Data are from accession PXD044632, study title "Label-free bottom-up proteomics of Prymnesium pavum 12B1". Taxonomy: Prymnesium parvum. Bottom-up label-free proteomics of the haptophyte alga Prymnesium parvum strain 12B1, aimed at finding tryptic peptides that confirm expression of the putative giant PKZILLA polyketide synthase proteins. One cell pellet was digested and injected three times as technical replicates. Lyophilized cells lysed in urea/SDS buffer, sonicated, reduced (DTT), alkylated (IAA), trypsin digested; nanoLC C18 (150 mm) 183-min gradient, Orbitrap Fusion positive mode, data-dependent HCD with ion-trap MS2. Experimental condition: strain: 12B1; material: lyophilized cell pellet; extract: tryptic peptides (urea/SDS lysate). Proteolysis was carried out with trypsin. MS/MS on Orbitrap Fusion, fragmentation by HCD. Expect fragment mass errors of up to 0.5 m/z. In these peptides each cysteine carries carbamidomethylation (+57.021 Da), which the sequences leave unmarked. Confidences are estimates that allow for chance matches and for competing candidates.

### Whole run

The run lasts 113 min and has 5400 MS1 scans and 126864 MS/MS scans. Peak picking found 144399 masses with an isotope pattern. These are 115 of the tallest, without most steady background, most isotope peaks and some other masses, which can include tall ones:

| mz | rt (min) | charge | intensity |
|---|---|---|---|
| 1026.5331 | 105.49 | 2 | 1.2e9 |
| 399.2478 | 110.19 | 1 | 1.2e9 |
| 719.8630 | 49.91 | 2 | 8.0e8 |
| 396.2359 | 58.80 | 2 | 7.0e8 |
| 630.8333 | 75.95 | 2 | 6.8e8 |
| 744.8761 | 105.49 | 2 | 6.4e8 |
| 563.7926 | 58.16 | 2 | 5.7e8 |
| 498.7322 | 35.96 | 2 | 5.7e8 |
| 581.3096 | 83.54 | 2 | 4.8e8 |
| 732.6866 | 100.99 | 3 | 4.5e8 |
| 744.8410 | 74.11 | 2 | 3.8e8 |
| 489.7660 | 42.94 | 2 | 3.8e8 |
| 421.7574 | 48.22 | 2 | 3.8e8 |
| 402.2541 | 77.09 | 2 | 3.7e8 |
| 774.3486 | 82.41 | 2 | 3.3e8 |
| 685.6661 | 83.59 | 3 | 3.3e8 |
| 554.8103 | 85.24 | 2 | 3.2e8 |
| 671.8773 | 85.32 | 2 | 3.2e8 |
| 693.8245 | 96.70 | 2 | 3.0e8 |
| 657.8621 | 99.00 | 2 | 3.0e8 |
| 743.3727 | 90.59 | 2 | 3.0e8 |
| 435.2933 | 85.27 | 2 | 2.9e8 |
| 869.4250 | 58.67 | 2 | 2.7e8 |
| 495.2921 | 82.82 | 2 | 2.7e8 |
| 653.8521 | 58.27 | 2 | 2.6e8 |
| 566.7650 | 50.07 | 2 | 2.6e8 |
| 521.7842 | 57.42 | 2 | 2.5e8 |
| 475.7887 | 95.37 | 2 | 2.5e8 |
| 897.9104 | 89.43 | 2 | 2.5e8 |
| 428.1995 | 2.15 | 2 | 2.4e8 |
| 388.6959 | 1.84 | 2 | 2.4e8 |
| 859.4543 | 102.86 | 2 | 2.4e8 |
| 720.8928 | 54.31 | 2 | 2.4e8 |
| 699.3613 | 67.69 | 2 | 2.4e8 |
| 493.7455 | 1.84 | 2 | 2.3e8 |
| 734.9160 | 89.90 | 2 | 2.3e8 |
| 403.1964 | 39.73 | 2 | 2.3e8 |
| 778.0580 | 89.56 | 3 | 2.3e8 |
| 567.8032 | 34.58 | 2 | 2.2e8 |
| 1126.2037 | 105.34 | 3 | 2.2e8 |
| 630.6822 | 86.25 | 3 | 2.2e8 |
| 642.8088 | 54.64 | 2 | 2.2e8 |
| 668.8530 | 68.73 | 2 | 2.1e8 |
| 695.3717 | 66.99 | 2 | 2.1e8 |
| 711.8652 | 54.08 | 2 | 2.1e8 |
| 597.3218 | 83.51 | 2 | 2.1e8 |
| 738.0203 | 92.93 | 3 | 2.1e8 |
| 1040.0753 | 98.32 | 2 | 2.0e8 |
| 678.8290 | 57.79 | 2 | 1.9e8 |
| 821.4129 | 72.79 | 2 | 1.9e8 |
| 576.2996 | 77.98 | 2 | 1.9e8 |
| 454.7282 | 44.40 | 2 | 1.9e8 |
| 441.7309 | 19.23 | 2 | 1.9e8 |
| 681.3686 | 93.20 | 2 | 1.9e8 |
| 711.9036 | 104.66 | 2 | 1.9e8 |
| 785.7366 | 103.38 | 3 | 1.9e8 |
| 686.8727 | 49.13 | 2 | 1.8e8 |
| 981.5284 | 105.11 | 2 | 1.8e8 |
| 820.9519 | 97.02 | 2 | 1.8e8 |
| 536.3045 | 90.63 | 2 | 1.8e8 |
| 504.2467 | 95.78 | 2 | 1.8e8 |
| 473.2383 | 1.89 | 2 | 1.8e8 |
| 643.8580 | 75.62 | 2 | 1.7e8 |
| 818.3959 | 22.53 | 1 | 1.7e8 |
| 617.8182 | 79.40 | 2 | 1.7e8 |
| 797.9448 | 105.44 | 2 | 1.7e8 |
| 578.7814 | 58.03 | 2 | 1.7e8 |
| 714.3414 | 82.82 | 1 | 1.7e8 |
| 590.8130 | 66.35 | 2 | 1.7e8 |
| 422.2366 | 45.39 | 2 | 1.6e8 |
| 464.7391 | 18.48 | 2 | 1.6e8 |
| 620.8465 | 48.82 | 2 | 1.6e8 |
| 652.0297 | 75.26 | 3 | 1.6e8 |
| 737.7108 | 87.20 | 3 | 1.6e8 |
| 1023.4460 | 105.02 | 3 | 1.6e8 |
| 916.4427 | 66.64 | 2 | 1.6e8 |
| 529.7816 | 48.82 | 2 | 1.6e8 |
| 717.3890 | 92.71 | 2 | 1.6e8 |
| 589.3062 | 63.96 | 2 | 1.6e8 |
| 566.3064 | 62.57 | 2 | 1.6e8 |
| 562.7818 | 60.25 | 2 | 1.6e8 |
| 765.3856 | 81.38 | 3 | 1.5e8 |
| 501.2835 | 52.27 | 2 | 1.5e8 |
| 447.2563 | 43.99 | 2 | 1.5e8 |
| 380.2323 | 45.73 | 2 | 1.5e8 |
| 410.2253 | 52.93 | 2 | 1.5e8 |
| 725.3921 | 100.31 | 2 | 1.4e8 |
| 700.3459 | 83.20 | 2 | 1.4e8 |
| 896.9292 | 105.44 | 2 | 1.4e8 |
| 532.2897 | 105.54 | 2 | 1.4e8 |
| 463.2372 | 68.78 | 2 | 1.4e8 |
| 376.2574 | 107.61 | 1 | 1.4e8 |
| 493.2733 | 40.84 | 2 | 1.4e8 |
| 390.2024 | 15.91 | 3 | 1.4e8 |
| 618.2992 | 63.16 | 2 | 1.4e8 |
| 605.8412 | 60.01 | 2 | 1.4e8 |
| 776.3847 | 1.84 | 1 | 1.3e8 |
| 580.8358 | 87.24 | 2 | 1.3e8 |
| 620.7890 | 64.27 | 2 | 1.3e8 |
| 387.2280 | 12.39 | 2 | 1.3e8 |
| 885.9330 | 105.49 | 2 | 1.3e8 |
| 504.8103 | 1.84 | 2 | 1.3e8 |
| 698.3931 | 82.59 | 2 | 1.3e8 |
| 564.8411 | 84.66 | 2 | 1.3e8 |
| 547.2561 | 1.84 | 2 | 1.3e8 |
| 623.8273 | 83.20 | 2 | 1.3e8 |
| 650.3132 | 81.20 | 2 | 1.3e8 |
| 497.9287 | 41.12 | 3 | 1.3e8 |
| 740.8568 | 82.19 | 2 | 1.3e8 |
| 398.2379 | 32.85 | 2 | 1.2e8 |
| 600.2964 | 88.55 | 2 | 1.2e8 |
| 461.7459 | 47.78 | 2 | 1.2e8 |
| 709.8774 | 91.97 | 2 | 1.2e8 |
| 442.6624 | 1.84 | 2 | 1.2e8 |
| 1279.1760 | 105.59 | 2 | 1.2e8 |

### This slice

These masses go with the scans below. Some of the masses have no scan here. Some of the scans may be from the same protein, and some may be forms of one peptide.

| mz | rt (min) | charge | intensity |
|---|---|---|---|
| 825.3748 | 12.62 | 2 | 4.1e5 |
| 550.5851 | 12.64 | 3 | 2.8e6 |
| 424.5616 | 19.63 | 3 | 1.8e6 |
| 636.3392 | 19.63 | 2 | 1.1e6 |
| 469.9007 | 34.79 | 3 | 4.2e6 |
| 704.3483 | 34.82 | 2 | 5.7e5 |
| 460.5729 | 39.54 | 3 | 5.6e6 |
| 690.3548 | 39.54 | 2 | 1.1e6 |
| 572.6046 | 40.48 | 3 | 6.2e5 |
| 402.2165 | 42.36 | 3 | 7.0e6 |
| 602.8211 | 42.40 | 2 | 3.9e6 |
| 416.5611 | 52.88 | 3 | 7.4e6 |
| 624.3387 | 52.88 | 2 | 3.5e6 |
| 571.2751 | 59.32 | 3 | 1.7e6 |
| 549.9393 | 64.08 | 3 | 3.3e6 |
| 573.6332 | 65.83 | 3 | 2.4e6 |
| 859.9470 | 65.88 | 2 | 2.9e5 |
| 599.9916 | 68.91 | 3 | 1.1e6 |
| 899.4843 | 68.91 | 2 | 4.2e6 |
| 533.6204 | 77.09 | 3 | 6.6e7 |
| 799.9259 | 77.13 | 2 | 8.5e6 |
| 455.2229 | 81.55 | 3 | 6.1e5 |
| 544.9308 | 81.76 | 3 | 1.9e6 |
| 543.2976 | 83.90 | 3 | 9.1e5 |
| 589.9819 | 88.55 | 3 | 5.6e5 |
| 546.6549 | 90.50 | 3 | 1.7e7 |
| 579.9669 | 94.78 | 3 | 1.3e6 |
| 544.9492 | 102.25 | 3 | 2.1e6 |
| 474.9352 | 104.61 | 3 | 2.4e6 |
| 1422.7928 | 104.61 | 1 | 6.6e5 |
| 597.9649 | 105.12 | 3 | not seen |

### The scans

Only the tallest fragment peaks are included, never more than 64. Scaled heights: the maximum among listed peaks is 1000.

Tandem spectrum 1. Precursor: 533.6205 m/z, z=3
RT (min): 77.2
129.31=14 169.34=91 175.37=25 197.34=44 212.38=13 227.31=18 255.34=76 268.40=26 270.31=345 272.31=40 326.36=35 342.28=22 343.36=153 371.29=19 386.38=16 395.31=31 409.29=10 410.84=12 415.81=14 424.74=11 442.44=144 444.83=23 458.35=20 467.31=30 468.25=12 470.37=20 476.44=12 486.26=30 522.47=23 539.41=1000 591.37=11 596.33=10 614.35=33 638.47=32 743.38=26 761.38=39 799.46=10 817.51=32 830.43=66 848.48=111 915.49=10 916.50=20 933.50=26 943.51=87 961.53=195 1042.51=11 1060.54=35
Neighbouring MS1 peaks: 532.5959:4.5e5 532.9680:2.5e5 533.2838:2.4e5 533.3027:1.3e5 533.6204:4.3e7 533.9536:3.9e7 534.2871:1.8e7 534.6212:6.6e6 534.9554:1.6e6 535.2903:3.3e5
Putative peptide: SGPEDKFSLVPVAPR [very high]
Source protein: Phosphoglycerate kinase (AB1Y20_022475, A0AB34JJ34)
Marked peaks: y1 at 175.37; y2 at 272.31; y3 at 343.36; y4 at 442.44; y5 at 539.41; y5^2 at 270.31; y6 at 638.47; b5 at 486.26; b6 at 614.35; b7 at 761.38; b8 at 848.48; b9 at 961.53; b10 at 1060.54; b7-H2O at 743.38; b8-H2O at 830.43; b9-H2O at 943.51

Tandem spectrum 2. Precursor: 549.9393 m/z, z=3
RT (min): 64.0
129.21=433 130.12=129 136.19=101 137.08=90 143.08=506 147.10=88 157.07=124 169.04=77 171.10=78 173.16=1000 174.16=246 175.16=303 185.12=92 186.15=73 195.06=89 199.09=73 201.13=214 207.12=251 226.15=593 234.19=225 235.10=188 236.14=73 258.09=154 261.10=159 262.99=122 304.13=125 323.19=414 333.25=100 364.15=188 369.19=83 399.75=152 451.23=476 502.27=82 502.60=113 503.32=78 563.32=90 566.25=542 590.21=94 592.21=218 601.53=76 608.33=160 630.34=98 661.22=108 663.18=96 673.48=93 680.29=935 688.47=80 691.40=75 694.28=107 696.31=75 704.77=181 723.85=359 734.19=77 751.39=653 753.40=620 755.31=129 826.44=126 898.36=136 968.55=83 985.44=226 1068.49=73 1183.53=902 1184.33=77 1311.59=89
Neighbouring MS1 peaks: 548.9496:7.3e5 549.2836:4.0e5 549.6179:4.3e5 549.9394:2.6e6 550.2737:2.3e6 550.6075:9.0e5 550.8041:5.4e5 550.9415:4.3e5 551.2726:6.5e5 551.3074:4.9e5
Putative peptide: AAPPKPTSFANDFER [very high]
Source protein: RRM domain-containing protein (AB1Y20_019138, A0AB34JTH0)
Marked peaks: y1 at 175.16; y2 at 304.13; y3 at 451.23; y3^2 at 226.15; y4 at 566.25; y5 at 680.29; y6 at 751.39; y7 at 898.36; y8 at 985.44; y10 at 1183.53; y10^2 at 592.21; y11 at 1311.59; y12^2 at 704.77; y13^2 at 753.40; y13^3 at 502.60; b2 at 143.08; b4^2 at 169.04; b10 at 968.55; y1-H2O at 157.07; y6-NH3 at 734.19; y9-H2O at 1068.49; b7-H2O^2 at 323.19

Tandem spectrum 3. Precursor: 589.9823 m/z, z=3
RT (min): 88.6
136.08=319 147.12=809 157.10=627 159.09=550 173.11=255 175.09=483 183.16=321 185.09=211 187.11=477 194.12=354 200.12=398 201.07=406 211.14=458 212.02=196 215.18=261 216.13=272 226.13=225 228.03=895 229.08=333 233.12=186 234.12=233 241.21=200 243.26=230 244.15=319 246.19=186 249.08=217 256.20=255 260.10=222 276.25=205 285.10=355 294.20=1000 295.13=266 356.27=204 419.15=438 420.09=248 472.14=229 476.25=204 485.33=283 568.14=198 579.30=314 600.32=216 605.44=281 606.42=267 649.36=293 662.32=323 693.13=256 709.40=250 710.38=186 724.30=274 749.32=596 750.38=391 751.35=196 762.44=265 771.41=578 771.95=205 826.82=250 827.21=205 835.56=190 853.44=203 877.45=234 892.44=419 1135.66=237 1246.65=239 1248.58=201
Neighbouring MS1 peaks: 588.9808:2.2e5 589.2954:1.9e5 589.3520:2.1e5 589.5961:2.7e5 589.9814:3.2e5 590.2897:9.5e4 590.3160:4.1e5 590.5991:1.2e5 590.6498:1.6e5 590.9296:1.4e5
Putative peptide: VQGVLDHQELQNIFK [very high]
Source protein: Intraflagellar transport protein 172 homolog (AB1Y20_003923, A0AB34J579)
Marked peaks: y1 at 147.12; y2 at 294.20; y5 at 649.36; y6 at 762.44; y9^2 at 579.30; y11^2 at 693.13; y13^2 at 771.41; b2 at 228.03; b3 at 285.10; b7 at 749.32; b8 at 877.45; a2 at 200.12

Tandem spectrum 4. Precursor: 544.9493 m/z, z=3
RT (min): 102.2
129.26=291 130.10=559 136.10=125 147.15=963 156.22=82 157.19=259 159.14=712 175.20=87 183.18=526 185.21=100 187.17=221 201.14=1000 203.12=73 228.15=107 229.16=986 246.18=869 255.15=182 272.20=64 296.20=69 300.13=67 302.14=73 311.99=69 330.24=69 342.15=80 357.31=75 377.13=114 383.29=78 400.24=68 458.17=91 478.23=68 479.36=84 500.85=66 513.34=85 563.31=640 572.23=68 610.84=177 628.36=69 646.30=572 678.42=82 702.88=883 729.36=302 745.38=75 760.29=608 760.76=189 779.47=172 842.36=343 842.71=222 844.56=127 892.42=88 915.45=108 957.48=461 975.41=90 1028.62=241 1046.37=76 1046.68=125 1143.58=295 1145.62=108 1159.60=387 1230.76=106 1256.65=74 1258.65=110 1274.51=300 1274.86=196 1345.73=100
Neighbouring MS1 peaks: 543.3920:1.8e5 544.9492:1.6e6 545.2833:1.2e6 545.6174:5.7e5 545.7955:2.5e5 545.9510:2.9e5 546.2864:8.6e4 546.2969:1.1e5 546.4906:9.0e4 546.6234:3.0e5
Putative peptide: LDLAGRDLTDWMVK [very high]
Source protein: Actin (AB1Y20_008136, A0AB34JCJ1)
Marked peaks: y1 at 147.15; y2 at 246.18; y3 at 377.13; y4 at 563.31; y5 at 678.42; y6 at 779.47; y7 at 892.42; y10^2 at 610.84; y11^2 at 646.30; y12^2 at 702.88; y13^2 at 760.29; b2 at 229.16; b3 at 342.15; b9^2 at 478.23; b11 at 1256.65; y1-H2O at 129.26; y1-NH3 at 130.10; y2-H2O at 228.15; y9-H2O at 1145.62; a2 at 201.14; immonium W at 159.14

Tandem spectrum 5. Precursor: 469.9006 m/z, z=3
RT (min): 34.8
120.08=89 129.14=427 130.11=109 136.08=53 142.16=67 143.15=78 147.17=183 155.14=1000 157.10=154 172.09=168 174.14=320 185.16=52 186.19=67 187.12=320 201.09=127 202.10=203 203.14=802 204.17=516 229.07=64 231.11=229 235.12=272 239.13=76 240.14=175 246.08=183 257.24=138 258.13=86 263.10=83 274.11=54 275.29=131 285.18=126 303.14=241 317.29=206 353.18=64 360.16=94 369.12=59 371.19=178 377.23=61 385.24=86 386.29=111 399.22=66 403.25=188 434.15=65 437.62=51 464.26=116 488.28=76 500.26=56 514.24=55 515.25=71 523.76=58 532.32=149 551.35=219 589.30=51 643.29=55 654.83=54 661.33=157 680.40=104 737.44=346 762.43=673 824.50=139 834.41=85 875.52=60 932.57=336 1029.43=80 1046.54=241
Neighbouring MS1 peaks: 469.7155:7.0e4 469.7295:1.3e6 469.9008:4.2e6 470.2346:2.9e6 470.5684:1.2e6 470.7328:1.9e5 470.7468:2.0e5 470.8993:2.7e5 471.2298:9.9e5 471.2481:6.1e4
Putative peptide: VMMNGITEEQKK [very high]
Source protein: Small ribosomal subunit protein uS2 (AB1Y20_013968, A0AB34IFM7)
Marked peaks: y1 at 147.17; y2 at 275.29; y3 at 403.25; y3^2 at 202.10; y4 at 532.32; y5 at 661.33; y6 at 762.43; y7 at 875.52; y8 at 932.57; y9 at 1046.54; y9^2 at 523.76; y10^2 at 589.30; y11^2 at 654.83; b2 at 231.11; y1-H2O at 129.14; y2-H2O at 257.24; y3-H2O at 385.24; y3-NH3 at 386.29; y4-H2O at 514.24; y5-H2O at 643.29; a2 at 203.14; precursor-H2O^3 at 464.26

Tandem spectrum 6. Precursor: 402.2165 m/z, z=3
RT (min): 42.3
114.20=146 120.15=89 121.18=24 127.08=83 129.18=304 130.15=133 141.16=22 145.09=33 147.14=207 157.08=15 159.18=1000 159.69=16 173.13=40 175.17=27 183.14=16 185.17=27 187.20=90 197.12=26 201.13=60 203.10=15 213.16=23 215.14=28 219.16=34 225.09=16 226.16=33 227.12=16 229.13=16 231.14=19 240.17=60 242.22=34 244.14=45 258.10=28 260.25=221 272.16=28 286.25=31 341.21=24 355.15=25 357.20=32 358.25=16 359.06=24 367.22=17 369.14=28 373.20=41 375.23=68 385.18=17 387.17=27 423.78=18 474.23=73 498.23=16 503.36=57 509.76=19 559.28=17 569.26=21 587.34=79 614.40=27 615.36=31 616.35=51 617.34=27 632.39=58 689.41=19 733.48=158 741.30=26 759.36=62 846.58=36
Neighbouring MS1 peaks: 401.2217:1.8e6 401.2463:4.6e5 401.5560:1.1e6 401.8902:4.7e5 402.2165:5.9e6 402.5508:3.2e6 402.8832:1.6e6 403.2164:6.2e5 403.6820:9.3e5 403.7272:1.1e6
Putative peptide: SVGDLTEKDLK [very high]
Source protein: Phosphoglycerate kinase (AB1Y20_022475, A0AB34JJ34)
Marked peaks: y1 at 147.14; y2 at 260.25; y3 at 375.23; y4 at 503.36; y5 at 632.39; y6 at 733.48; y7 at 846.58; b2 at 187.20; b3 at 244.14; y1-H2O at 129.18; y2-H2O at 242.22; y5-H2O at 614.40; y5-NH3 at 615.36; b3-H2O at 226.16; b4-H2O at 341.21; a2 at 159.18

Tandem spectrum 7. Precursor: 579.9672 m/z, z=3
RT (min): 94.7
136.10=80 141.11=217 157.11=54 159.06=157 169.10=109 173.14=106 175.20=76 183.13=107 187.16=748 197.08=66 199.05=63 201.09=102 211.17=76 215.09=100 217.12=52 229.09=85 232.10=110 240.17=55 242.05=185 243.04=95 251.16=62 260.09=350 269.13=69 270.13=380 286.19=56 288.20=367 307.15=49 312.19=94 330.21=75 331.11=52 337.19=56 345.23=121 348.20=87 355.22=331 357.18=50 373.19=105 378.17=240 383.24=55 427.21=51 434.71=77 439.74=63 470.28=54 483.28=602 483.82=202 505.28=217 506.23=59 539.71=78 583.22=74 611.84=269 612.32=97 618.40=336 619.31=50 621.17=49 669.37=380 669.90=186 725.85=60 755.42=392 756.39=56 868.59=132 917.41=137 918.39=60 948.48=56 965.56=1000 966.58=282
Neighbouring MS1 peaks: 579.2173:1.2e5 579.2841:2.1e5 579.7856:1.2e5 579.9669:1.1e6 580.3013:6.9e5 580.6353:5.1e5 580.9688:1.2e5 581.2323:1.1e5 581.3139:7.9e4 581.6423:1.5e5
Putative peptide: ADTLDGSLPLHLCIGR [very high]
Source protein: Uncharacterized protein (AB1Y20_019799, A0AB34JVG9)
Marked peaks: y1 at 175.20; y2 at 232.10; y3 at 345.23; y3^2 at 173.14; y4 at 505.28; y5 at 618.40; y6 at 755.42; y7 at 868.59; y8 at 965.56; y8^2 at 483.28; y11^2 at 611.84; y12^2 at 669.37; y13^2 at 725.85; b2 at 187.16; b3 at 288.20; y1-H2O at 157.11; y2-NH3 at 215.09; y8-NH3 at 948.48; b2-H2O at 169.10; b3-H2O at 270.13; b4-H2O at 383.24; a2 at 159.06; a3 at 260.09; a4 at 373.19; b8-H2O^2 or y6^2 at 378.17; y4 M+1 at 506.23; y5 M+1 at 619.31; y6 M+1 at 756.39; y8 M+1 at 966.58

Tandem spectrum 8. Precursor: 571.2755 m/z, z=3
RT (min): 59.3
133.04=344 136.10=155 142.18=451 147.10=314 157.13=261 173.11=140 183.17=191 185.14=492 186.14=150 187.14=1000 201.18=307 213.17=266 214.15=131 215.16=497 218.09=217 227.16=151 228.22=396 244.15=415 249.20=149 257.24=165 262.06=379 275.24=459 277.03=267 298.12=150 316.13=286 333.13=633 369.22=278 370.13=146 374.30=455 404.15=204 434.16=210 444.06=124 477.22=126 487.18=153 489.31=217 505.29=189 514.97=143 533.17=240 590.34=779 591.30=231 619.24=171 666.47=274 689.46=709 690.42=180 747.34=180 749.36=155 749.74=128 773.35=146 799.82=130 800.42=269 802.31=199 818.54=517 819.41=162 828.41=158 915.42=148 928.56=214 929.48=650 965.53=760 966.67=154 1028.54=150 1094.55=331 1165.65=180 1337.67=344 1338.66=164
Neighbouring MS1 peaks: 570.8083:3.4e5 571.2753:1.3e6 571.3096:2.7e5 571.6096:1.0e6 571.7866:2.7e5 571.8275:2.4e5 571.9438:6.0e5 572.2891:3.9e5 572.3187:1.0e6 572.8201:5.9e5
Putative peptide: ITCGDAEFEVTDVKK [very high]
Source protein: Alanine--tRNA ligase (AB1Y20_018732, A0AB34JSZ8)
Marked peaks: y1 at 147.10; y2 at 275.24; y3 at 374.30; y4 at 489.31; y5 at 590.34; y6 at 689.46; y7 at 818.54; y8 at 965.53; y9 at 1094.55; y10 at 1165.65; y12 at 1337.67; y13^2 at 749.36; y14^2 at 799.82; b2 at 215.16; b7 at 747.34; y2-H2O at 257.24; a2 at 187.14; y5 M+1 at 591.30; y6 M+1 at 690.42; y7 M+1 at 819.41; y8 M+1 at 966.67

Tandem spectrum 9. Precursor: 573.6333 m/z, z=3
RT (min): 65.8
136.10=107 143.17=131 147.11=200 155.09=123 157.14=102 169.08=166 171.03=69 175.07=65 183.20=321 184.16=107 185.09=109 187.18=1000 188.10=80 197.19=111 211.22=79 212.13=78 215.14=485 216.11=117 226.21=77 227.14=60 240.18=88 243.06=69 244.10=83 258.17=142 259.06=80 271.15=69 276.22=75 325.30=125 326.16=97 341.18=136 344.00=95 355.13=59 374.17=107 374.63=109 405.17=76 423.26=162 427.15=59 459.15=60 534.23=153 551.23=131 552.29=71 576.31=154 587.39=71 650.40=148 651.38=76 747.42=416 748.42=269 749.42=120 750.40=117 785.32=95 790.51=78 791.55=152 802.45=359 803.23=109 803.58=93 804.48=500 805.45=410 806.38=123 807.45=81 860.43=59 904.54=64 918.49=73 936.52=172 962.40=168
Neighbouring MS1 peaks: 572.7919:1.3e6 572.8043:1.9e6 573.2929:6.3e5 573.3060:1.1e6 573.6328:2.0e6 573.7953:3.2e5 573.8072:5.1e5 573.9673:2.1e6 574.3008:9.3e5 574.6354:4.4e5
Putative peptide: TLEKDTNIGPVQFEK [very high]
Source protein: ADF-H domain-containing protein (AB1Y20_016788, A0AB34IB35)
Marked peaks: y1 at 147.11; y2 at 276.22; y3 at 423.26; y4 at 551.23; y5 at 650.40; y6 at 747.42; y7 at 804.48; b2 at 215.14; b5 at 587.39; b7 at 802.45; y2-H2O at 258.17; y3-H2O at 405.17; b2-H2O at 197.19; a2 at 187.18; y5 M+1 at 651.38

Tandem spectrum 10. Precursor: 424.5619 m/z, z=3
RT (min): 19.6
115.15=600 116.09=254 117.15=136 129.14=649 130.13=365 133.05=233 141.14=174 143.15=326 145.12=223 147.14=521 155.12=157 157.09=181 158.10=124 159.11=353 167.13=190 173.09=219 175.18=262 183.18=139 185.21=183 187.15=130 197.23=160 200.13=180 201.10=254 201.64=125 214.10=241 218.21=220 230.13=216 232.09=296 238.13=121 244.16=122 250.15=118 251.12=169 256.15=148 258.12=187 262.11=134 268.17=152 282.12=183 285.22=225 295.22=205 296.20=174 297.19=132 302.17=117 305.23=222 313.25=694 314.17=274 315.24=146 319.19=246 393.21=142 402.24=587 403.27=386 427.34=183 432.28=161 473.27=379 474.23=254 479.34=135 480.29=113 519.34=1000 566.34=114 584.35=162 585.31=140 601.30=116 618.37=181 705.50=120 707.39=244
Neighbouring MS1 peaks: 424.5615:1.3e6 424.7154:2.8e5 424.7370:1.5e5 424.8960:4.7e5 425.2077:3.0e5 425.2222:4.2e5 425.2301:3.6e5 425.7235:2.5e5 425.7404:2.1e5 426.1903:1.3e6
Putative peptide: KAIPCTQAPSAK [very high]
Source protein: F-ATPase gamma subunit (AB1Y20_023323, A0AB34JGA5)
Marked peaks: y1 at 147.14; y2 at 218.21; y3 at 305.23; y4 at 402.24; y5 at 473.27; y6 at 601.30; b2 at 200.13; b3 at 313.25; b3^2 at 157.09; y1-H2O at 129.14; b2-NH3 at 183.18; b3-H2O at 295.22; a3 at 285.22

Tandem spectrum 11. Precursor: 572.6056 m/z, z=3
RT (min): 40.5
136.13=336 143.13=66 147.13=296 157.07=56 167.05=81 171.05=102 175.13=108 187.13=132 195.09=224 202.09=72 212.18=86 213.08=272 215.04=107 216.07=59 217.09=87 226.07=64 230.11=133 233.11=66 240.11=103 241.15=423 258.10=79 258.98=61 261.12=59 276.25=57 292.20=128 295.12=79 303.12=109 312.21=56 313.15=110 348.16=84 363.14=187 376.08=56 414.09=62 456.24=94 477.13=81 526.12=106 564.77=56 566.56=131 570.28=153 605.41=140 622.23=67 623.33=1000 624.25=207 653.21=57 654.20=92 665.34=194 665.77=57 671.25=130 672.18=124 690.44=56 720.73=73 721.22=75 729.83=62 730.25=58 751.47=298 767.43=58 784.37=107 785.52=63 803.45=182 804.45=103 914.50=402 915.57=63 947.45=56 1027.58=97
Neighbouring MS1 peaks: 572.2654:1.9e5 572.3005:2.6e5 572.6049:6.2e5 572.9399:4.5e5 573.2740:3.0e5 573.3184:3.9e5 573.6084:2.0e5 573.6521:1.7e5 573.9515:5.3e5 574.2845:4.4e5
Putative peptide: QEESNTLYKPYSEK [very high]
Source protein: AAA+ ATPase domain-containing protein (AB1Y20_020732, A0AB34JW07)
Marked peaks: y1 at 147.13; y2 at 276.25; y3 at 363.14; y5 at 623.33; y5^2 at 312.21; y6 at 751.47; y7 at 914.50; y8 at 1027.58; y9^2 at 564.77; y11^2 at 665.34; y12^2 at 729.83; b2 at 258.10; y5-H2O at 605.41; b2-H2O at 240.11; b2-NH3 at 241.15; b4-H2O at 456.24; b5-H2O at 570.28; b6-H2O at 671.25; b7-H2O at 784.37; b8-H2O at 947.45; a2 at 230.11; immonium Y at 136.13; y5 M+1 at 624.25; y7 M+1 at 915.57

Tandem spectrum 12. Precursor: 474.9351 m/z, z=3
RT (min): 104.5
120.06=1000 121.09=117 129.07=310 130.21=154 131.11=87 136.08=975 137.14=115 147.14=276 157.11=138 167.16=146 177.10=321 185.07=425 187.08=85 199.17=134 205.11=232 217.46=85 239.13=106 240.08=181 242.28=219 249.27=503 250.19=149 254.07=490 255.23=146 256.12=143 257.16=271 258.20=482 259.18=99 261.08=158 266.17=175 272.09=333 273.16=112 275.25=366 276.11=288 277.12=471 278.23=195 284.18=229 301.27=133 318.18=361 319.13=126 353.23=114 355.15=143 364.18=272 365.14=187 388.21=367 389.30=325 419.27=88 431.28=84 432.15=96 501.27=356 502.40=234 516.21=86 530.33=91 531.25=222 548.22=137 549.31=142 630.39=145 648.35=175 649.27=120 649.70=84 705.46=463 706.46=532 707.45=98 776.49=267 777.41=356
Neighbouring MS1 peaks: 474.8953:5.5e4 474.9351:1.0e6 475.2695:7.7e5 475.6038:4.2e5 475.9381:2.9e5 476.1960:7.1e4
Putative peptide: YLSPSVAGFLLQK [very high]
Source protein: Phosphoglycerate kinase (AB1Y20_022475, A0AB34JJ34)
Marked peaks: y1 at 147.14; y2 at 275.25; y3 at 388.21; y4 at 501.27; y5 at 648.35; y6 at 705.46; y6^2 at 353.23; y7 at 776.49; b2 at 277.12; b3 at 364.18; b5 at 548.22; y1-H2O at 129.07; y2-H2O at 257.16; a2 at 249.27; y10^2 or b5-H2O at 530.33; y12^2 or y5-H2O at 630.39; immonium F at 120.06; immonium Y at 136.08

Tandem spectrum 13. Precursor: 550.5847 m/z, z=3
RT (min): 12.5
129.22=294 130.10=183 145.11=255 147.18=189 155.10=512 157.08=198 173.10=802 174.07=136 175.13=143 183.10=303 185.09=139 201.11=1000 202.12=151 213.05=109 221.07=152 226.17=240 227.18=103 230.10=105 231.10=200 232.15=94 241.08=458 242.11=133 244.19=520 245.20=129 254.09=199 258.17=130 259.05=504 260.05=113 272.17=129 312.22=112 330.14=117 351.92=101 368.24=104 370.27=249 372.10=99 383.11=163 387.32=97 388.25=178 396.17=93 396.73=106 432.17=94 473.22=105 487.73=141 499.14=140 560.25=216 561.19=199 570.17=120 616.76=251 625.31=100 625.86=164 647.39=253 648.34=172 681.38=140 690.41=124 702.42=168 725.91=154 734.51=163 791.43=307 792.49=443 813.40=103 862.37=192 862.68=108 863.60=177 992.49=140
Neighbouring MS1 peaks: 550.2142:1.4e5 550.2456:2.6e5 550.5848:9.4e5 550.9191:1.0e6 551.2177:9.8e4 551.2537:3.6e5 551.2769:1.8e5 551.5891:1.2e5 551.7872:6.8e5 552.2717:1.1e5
Putative peptide: EAAEEEEAGSSSTKPK [very high]
Source protein: DEK-C domain-containing protein (AB1Y20_007084, A0AB34J0B0)
Marked peaks: y1 at 147.18; y2 at 244.19; y4 at 473.22; y6 at 647.39; y7 at 734.51; y8 at 791.43; y8^2 at 396.17; y12^2 at 625.31; b2 at 201.11; b3 at 272.17; y2-H2O at 226.17; b2-H2O at 183.10; b3-H2O at 254.09; a2 at 173.10

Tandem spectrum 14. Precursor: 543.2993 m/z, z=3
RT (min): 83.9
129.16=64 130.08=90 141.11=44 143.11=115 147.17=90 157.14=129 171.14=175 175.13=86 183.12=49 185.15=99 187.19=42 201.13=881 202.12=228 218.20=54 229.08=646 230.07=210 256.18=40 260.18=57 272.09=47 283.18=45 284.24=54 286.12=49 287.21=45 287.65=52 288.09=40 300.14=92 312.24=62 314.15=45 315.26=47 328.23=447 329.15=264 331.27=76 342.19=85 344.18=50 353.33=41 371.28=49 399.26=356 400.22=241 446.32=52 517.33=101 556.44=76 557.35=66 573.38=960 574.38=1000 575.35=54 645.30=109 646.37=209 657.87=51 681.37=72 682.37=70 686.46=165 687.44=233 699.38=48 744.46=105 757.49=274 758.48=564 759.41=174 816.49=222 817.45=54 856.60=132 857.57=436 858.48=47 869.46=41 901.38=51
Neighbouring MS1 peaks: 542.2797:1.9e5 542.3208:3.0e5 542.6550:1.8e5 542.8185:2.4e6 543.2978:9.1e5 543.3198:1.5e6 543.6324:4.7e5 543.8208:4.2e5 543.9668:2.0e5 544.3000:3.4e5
Putative peptide: QKLEEALGLEADALK [very high]
Source protein: DEK-C domain-containing protein (AB1Y20_007084, A0AB34J0B0)
Marked peaks: y1 at 147.17; y2 at 260.18; y3 at 331.27; y4 at 446.32; y5 at 517.33; y6 at 646.37; y8 at 816.49; y13^2 at 686.46; b6 at 699.38; b8 at 869.46; y1-NH3 at 130.08; b3-NH3 at 353.33; b6-H2O at 681.37; a2 at 229.08; a3 at 342.19; y8 M+1 at 817.45

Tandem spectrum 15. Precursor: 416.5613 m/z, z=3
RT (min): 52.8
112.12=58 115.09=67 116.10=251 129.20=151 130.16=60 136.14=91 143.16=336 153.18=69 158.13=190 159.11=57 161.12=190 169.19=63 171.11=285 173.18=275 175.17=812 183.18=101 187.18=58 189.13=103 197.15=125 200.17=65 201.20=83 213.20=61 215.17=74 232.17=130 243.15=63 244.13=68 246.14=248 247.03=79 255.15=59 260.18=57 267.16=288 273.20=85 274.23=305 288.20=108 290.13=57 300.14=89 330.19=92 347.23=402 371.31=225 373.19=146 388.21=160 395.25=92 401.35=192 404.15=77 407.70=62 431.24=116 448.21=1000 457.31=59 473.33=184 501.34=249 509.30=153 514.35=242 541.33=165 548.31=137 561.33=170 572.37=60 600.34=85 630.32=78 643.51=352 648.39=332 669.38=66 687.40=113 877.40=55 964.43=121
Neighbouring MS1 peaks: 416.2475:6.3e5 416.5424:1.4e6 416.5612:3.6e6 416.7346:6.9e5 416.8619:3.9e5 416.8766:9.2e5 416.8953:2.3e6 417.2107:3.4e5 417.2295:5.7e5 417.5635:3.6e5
Putative peptide: KVCLVSITGDR [very high]
Source protein: F-ATPase gamma subunit (AB1Y20_023323, A0AB34JGA5)
Marked peaks: y1 at 175.17; y2 at 290.13; y3 at 347.23; y4 at 448.21; y5 at 561.33; y6 at 648.39; b3 at 388.21; b4 at 501.34; b5 at 600.34; b6 at 687.40; y1-NH3 at 158.13; y2-NH3 at 273.20; y3-NH3 at 330.19; y6-H2O at 630.32; b3-NH3 at 371.31; b6-H2O at 669.38; a2 at 200.17; a4 at 473.33; y4-NH3 or y8^2 at 431.24

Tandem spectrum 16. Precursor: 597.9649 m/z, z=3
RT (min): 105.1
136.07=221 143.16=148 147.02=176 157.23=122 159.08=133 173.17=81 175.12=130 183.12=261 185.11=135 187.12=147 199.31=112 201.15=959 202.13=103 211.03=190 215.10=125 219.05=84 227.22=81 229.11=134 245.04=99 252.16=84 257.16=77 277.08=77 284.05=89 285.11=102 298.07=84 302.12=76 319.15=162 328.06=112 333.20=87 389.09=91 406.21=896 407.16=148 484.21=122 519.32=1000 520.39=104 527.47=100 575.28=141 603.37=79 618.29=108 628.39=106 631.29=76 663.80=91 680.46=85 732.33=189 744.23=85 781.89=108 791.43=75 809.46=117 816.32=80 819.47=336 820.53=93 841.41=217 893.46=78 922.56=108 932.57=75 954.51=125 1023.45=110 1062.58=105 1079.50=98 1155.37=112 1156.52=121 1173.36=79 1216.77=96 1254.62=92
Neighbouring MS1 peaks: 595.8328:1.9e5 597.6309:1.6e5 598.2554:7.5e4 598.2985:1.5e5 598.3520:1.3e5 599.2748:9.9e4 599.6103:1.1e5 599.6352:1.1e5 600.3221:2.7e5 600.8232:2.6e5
Putative peptide: EVSMQHFLSNVLSSGR with an M+1 precursor [very high]
Source protein: AAA+ ATPase domain-containing protein (AB1Y20_020732, A0AB34JW07)
Marked peaks: y1 at 175.12; y3 at 319.15; y4 at 406.21; y5 at 519.32; y6 at 618.29; y7 at 732.33; y8 at 819.47; y9 at 932.57; y10 at 1079.50; y11 at 1216.77; y14^2 at 781.89; b2 at 229.11; b5 at 575.28; b10 at 1173.36; y2-NH3 at 215.10; y3-NH3 at 302.12; y10-NH3 at 1062.58; b2-H2O at 211.03; b3-H2O at 298.07; b7-H2O at 841.41; b10-NH3 at 1156.52; b11-H2O at 1254.62; a2 at 201.15; y4 M+1 at 407.16; y5 M+1 at 520.39; y8 M+1 at 820.53

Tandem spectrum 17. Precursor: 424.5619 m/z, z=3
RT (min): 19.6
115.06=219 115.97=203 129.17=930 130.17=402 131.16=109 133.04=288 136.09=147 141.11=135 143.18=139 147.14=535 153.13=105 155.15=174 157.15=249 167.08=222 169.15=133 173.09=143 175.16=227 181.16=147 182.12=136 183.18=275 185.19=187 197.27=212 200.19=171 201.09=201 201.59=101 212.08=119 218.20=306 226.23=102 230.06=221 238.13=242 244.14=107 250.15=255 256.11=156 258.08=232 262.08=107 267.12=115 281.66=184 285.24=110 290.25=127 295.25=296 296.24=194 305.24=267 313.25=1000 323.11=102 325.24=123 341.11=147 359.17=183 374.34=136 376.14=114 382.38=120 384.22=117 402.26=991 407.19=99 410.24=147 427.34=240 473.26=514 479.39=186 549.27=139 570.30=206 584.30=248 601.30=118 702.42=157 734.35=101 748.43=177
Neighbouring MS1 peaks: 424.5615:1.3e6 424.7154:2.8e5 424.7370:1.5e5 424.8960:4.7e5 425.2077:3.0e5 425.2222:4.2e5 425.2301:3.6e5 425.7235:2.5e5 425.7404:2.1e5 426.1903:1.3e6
The same precursor as scan 10 and at about the same time. Recurring here: that scan's b3, b3^2, y1, y2, y3, y4, y5 and y6.
Putative peptide: KAIPCTQAPSAK [very high]
Source protein: F-ATPase gamma subunit (AB1Y20_023323, A0AB34JGA5)
Marked peaks: y1 at 147.14; y2 at 218.20; y3 at 305.24; y4 at 402.26; y5 at 473.26; y6 at 601.30; y7 at 702.42; b2 at 200.19; b3 at 313.25; b3^2 at 157.15; b4 at 410.24; b5 at 570.30; y1-H2O at 129.17; y4-H2O at 384.22; b2-NH3 at 183.18; b3-H2O at 295.25; a3 at 285.24

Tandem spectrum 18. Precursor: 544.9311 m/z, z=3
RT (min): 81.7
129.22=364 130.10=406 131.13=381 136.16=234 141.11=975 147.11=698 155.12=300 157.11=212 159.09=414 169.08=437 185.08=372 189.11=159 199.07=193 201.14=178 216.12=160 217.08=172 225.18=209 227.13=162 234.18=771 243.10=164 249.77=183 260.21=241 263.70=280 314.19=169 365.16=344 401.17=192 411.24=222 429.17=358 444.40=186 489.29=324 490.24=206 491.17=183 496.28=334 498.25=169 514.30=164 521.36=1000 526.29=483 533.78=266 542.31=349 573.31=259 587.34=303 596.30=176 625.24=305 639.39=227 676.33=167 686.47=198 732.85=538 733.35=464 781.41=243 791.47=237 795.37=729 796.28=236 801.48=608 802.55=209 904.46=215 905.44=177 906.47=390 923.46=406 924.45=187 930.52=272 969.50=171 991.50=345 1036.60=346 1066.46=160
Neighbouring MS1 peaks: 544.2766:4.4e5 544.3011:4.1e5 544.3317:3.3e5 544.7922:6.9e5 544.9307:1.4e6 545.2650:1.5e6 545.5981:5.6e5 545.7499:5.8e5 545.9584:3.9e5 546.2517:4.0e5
Putative peptide: APGFSHLQGLEMMSK [very high]
Source protein: NADH-quinone oxidoreductase subunit D domain-containing protein (AB1Y20_019179, A0AB34JTI2)
Marked peaks: y1 at 147.11; y2 at 234.18; y3 at 365.16; y4 at 496.28; y5 at 625.24; y7 at 795.37; y8 at 923.46; y9 at 1036.60; y10^2 at 587.34; y13^2 at 732.85; y13^3 at 489.29; y14^2 at 781.41; y14^3 at 521.36; b2 at 169.08; y2-H2O at 216.12; y2-NH3 at 217.08; a2 at 141.11; y7 M+1 at 796.28; y8 M+1 at 924.45

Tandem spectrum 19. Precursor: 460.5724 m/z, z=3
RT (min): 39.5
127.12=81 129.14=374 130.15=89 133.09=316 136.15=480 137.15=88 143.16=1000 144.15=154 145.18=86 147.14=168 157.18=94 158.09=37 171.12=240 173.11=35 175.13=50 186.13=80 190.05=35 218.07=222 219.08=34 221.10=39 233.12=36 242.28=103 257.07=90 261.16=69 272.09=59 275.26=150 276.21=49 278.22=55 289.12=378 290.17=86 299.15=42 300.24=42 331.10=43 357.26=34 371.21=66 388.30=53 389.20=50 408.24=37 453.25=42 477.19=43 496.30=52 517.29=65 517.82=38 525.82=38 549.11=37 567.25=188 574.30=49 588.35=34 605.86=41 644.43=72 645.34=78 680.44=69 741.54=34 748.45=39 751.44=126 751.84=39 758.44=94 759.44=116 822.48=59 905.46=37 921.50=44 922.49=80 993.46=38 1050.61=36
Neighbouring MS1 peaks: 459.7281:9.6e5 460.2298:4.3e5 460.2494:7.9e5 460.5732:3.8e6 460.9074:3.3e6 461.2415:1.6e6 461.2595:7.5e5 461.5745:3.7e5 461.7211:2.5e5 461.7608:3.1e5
Putative peptide: GLCGAYNANAIKK [very high]
Source protein: F-ATPase gamma subunit (AB1Y20_023323, A0AB34JGA5)
Marked peaks: y1 at 147.14; y2 at 275.26; y6 at 644.43; y7 at 758.44; b2 at 171.12; b3 at 331.10; y1-H2O at 129.14; y2-H2O at 257.07; a2 at 143.16; immonium Y at 136.15

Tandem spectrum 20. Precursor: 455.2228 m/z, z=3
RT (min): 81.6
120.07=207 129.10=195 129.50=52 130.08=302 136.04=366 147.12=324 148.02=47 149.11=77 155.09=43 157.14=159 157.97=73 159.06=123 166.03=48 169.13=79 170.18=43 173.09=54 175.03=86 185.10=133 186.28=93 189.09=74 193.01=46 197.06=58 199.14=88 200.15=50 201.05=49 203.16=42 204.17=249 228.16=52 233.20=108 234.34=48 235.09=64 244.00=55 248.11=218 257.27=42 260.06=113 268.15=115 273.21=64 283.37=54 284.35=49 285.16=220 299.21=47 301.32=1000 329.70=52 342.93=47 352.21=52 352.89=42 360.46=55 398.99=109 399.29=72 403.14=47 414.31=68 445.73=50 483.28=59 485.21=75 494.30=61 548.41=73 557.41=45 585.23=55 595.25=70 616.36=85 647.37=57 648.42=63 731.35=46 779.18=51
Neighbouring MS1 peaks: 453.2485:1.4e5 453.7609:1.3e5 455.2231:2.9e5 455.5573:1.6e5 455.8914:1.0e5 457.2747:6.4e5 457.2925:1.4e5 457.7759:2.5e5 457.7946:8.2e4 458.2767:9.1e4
Putative peptide: FHNWYMALPGK [very high]
Source protein: Malonyl-CoA:ACP transacylase (MAT) domain-containing protein (AB1Y20_014142, A0AB34IFB6)
Marked peaks: y1 at 147.12; y2 at 204.17; y3 at 301.32; y4 at 414.31; y6 at 616.36; y8^2 at 483.28; b2 at 285.16; b3 at 399.29; b4 at 585.23; y1-H2O at 129.10; y1-NH3 at 130.08; b2-NH3 at 268.15; immonium F at 120.07; immonium Y at 136.04; immonium W at 159.06

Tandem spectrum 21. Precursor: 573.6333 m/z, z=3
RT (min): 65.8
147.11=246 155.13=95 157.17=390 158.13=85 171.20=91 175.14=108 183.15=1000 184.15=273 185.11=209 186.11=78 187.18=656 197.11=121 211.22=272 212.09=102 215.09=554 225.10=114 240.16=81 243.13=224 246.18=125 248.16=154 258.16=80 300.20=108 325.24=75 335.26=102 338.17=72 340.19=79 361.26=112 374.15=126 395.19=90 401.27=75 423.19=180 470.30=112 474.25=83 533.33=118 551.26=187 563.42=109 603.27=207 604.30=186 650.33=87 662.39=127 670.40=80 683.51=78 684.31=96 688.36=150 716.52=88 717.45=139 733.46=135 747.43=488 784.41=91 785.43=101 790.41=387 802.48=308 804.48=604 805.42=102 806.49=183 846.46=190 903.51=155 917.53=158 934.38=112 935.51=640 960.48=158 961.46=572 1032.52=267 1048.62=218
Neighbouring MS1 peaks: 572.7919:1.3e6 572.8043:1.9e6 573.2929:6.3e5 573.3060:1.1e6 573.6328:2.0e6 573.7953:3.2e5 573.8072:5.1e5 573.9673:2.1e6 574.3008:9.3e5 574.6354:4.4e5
The same precursor as scan 9 and at about the same time. Shared peaks include that scan's b2, b7, y1, y3, y4, y5, y6 and y7.
Putative peptide: TLEKDTNIGPVQFEK [very high]
Source protein: ADF-H domain-containing protein (AB1Y20_016788, A0AB34IB35)
Marked peaks: y1 at 147.11; y3 at 423.19; y4 at 551.26; y5 at 650.33; y6 at 747.43; y7 at 804.48; y8 at 917.53; b2 at 215.09; b7 at 802.48; y2-H2O at 258.16; b2-H2O at 197.11; b6-H2O at 670.40; b7-H2O at 784.41; a2 at 187.18; b6 or y12^2 at 688.36; y7 M+1 at 805.42

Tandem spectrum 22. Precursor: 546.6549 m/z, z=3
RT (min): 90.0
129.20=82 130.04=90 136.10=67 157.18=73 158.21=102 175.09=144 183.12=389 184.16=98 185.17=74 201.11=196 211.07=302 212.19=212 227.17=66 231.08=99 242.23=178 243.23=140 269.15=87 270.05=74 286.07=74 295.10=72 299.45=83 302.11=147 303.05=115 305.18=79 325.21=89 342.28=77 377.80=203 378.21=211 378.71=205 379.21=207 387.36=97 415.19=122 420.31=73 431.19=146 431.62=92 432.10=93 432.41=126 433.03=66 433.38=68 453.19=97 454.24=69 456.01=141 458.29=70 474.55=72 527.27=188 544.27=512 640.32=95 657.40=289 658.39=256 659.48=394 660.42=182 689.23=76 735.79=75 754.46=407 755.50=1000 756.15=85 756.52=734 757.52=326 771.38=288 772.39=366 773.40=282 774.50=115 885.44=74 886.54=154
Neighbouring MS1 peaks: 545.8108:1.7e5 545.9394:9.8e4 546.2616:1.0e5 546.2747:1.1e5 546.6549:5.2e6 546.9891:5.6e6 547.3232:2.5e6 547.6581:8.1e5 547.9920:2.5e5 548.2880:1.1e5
Putative peptide: LKTEALDIPLLQQR [very high]
Source protein: F-ATPase gamma subunit (AB1Y20_023323, A0AB34JGA5)
Marked peaks: y1 at 175.09; y3 at 431.19; y4 at 544.27; y5 at 657.40; y6 at 754.46; b2 at 242.23; b7 at 771.38; y1-H2O at 157.18; y2-NH3 at 286.07; y4-NH3 at 527.27; y5-NH3 at 640.32; b3-H2O at 325.21; b12-H2O^2 at 659.48

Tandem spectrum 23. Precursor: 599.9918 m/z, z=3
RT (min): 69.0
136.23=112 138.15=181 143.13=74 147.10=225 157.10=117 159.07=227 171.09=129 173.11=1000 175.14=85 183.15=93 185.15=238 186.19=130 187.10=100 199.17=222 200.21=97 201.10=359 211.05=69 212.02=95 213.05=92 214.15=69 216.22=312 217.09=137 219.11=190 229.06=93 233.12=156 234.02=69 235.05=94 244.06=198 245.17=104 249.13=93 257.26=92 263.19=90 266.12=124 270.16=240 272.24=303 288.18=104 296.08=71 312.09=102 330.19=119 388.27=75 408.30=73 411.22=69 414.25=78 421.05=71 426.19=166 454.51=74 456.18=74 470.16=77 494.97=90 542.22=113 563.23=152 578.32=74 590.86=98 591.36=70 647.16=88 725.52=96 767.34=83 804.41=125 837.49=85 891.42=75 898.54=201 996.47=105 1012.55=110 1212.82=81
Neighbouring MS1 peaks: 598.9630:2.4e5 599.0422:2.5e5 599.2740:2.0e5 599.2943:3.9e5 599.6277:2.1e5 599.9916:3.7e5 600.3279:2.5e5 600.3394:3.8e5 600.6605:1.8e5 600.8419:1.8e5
Putative peptide: (+42.01)-SSLGAQTVNPNAEVLKK [very high]
Source protein: T-complex protein 1 subunit zeta (AB1Y20_017140, A0AB34I864)
Marked peaks: y1 at 147.10; y2^2 at 138.15; y3 at 388.27; y8 at 898.54; y9 at 1012.55; y11 at 1212.82; b3 at 330.19; y2-H2O at 257.26; b2-H2O at 199.17; b3-H2O at 312.09

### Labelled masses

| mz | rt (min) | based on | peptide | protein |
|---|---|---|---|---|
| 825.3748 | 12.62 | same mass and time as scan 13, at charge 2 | EAAEEEEAGSSSTKPK | DEK-C domain-containing protein (A0AB34J0B0) |
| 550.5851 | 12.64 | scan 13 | EAAEEEEAGSSSTKPK | DEK-C domain-containing protein (A0AB34J0B0) |
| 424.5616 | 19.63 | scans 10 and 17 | KAIPCTQAPSAK | F-ATPase gamma subunit (A0AB34JGA5) |
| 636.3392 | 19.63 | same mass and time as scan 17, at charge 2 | KAIPCTQAPSAK | F-ATPase gamma subunit (A0AB34JGA5) |
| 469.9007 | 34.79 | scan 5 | VMMNGITEEQKK | Small ribosomal subunit protein uS2 (A0AB34IFM7) |
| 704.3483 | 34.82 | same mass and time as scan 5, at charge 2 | VMMNGITEEQKK | Small ribosomal subunit protein uS2 (A0AB34IFM7) |
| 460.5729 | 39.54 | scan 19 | GLCGAYNANAIKK | F-ATPase gamma subunit (A0AB34JGA5) |
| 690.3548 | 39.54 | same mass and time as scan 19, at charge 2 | GLCGAYNANAIKK | F-ATPase gamma subunit (A0AB34JGA5) |
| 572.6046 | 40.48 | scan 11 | QEESNTLYKPYSEK | AAA+ ATPase domain-containing protein (A0AB34JW07) |
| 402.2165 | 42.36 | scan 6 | SVGDLTEKDLK | Phosphoglycerate kinase (A0AB34JJ34) |
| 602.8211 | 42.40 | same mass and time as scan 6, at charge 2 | SVGDLTEKDLK | Phosphoglycerate kinase (A0AB34JJ34) |
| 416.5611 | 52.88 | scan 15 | KVCLVSITGDR | F-ATPase gamma subunit (A0AB34JGA5) |
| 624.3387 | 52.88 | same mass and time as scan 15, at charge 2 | KVCLVSITGDR | F-ATPase gamma subunit (A0AB34JGA5) |
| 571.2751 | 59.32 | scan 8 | ITCGDAEFEVTDVKK | Alanine--tRNA ligase (A0AB34JSZ8) |
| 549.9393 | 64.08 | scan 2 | AAPPKPTSFANDFER | RRM domain-containing protein (A0AB34JTH0) |
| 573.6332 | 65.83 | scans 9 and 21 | TLEKDTNIGPVQFEK | ADF-H domain-containing protein (A0AB34IB35) |
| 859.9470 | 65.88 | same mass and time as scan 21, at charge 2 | TLEKDTNIGPVQFEK | ADF-H domain-containing protein (A0AB34IB35) |
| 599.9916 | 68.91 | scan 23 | (+42.01)-SSLGAQTVNPNAEVLKK | T-complex protein 1 subunit zeta (A0AB34I864) |
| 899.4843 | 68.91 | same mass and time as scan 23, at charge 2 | (+42.01)-SSLGAQTVNPNAEVLKK | T-complex protein 1 subunit zeta (A0AB34I864) |
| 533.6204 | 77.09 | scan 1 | SGPEDKFSLVPVAPR | Phosphoglycerate kinase (A0AB34JJ34) |
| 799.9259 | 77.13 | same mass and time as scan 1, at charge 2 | SGPEDKFSLVPVAPR | Phosphoglycerate kinase (A0AB34JJ34) |
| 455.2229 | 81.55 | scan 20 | FHNWYMALPGK | Malonyl-CoA:ACP transacylase (MAT) domain-containing protein (A0AB34IFB6) |
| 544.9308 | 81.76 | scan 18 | APGFSHLQGLEMMSK | NADH-quinone oxidoreductase subunit D domain-containing protein (A0AB34JTI2) |
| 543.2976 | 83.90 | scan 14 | QKLEEALGLEADALK | DEK-C domain-containing protein (A0AB34J0B0) |
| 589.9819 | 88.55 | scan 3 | VQGVLDHQELQNIFK | Intraflagellar transport protein 172 homolog (A0AB34J579) |
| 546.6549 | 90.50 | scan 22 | LKTEALDIPLLQQR | F-ATPase gamma subunit (A0AB34JGA5) |
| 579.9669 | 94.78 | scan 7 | ADTLDGSLPLHLCIGR | Uncharacterized protein (A0AB34JVG9) |
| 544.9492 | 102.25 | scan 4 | LDLAGRDLTDWMVK | Actin (A0AB34JCJ1) |
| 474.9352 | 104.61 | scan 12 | YLSPSVAGFLLQK | Phosphoglycerate kinase (A0AB34JJ34) |
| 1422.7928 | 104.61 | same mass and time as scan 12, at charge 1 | YLSPSVAGFLLQK | Phosphoglycerate kinase (A0AB34JJ34) |
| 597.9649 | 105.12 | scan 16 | EVSMQHFLSNVLSSGR with an M+1 precursor | AAA+ ATPase domain-containing protein (A0AB34JW07) |

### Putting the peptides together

- Scans 1, 6 and 12: 3 peptides of Phosphoglycerate kinase (AB1Y20_022475, A0AB34JJ34). These scans cover residues 89-99, 152-166 and 249-261 of its 484 residues.
- Scans 10, 15, 17, 19 and 22: 4 peptides of F-ATPase gamma subunit (AB1Y20_023323, A0AB34JGA5). These scans cover residues 124-137, 141-164 and 201-212 of its 380 residues.
- Scans 11 and 16: 2 peptides of AAA+ ATPase domain-containing protein (AB1Y20_020732, A0AB34JW07). These scans cover residues 130-145 and 649-662 of its 740 residues.
- Scans 13 and 14: 2 peptides of DEK-C domain-containing protein (AB1Y20_007084, A0AB34J0B0). These scans cover residues 28-42 and 92-107 of its 197 residues.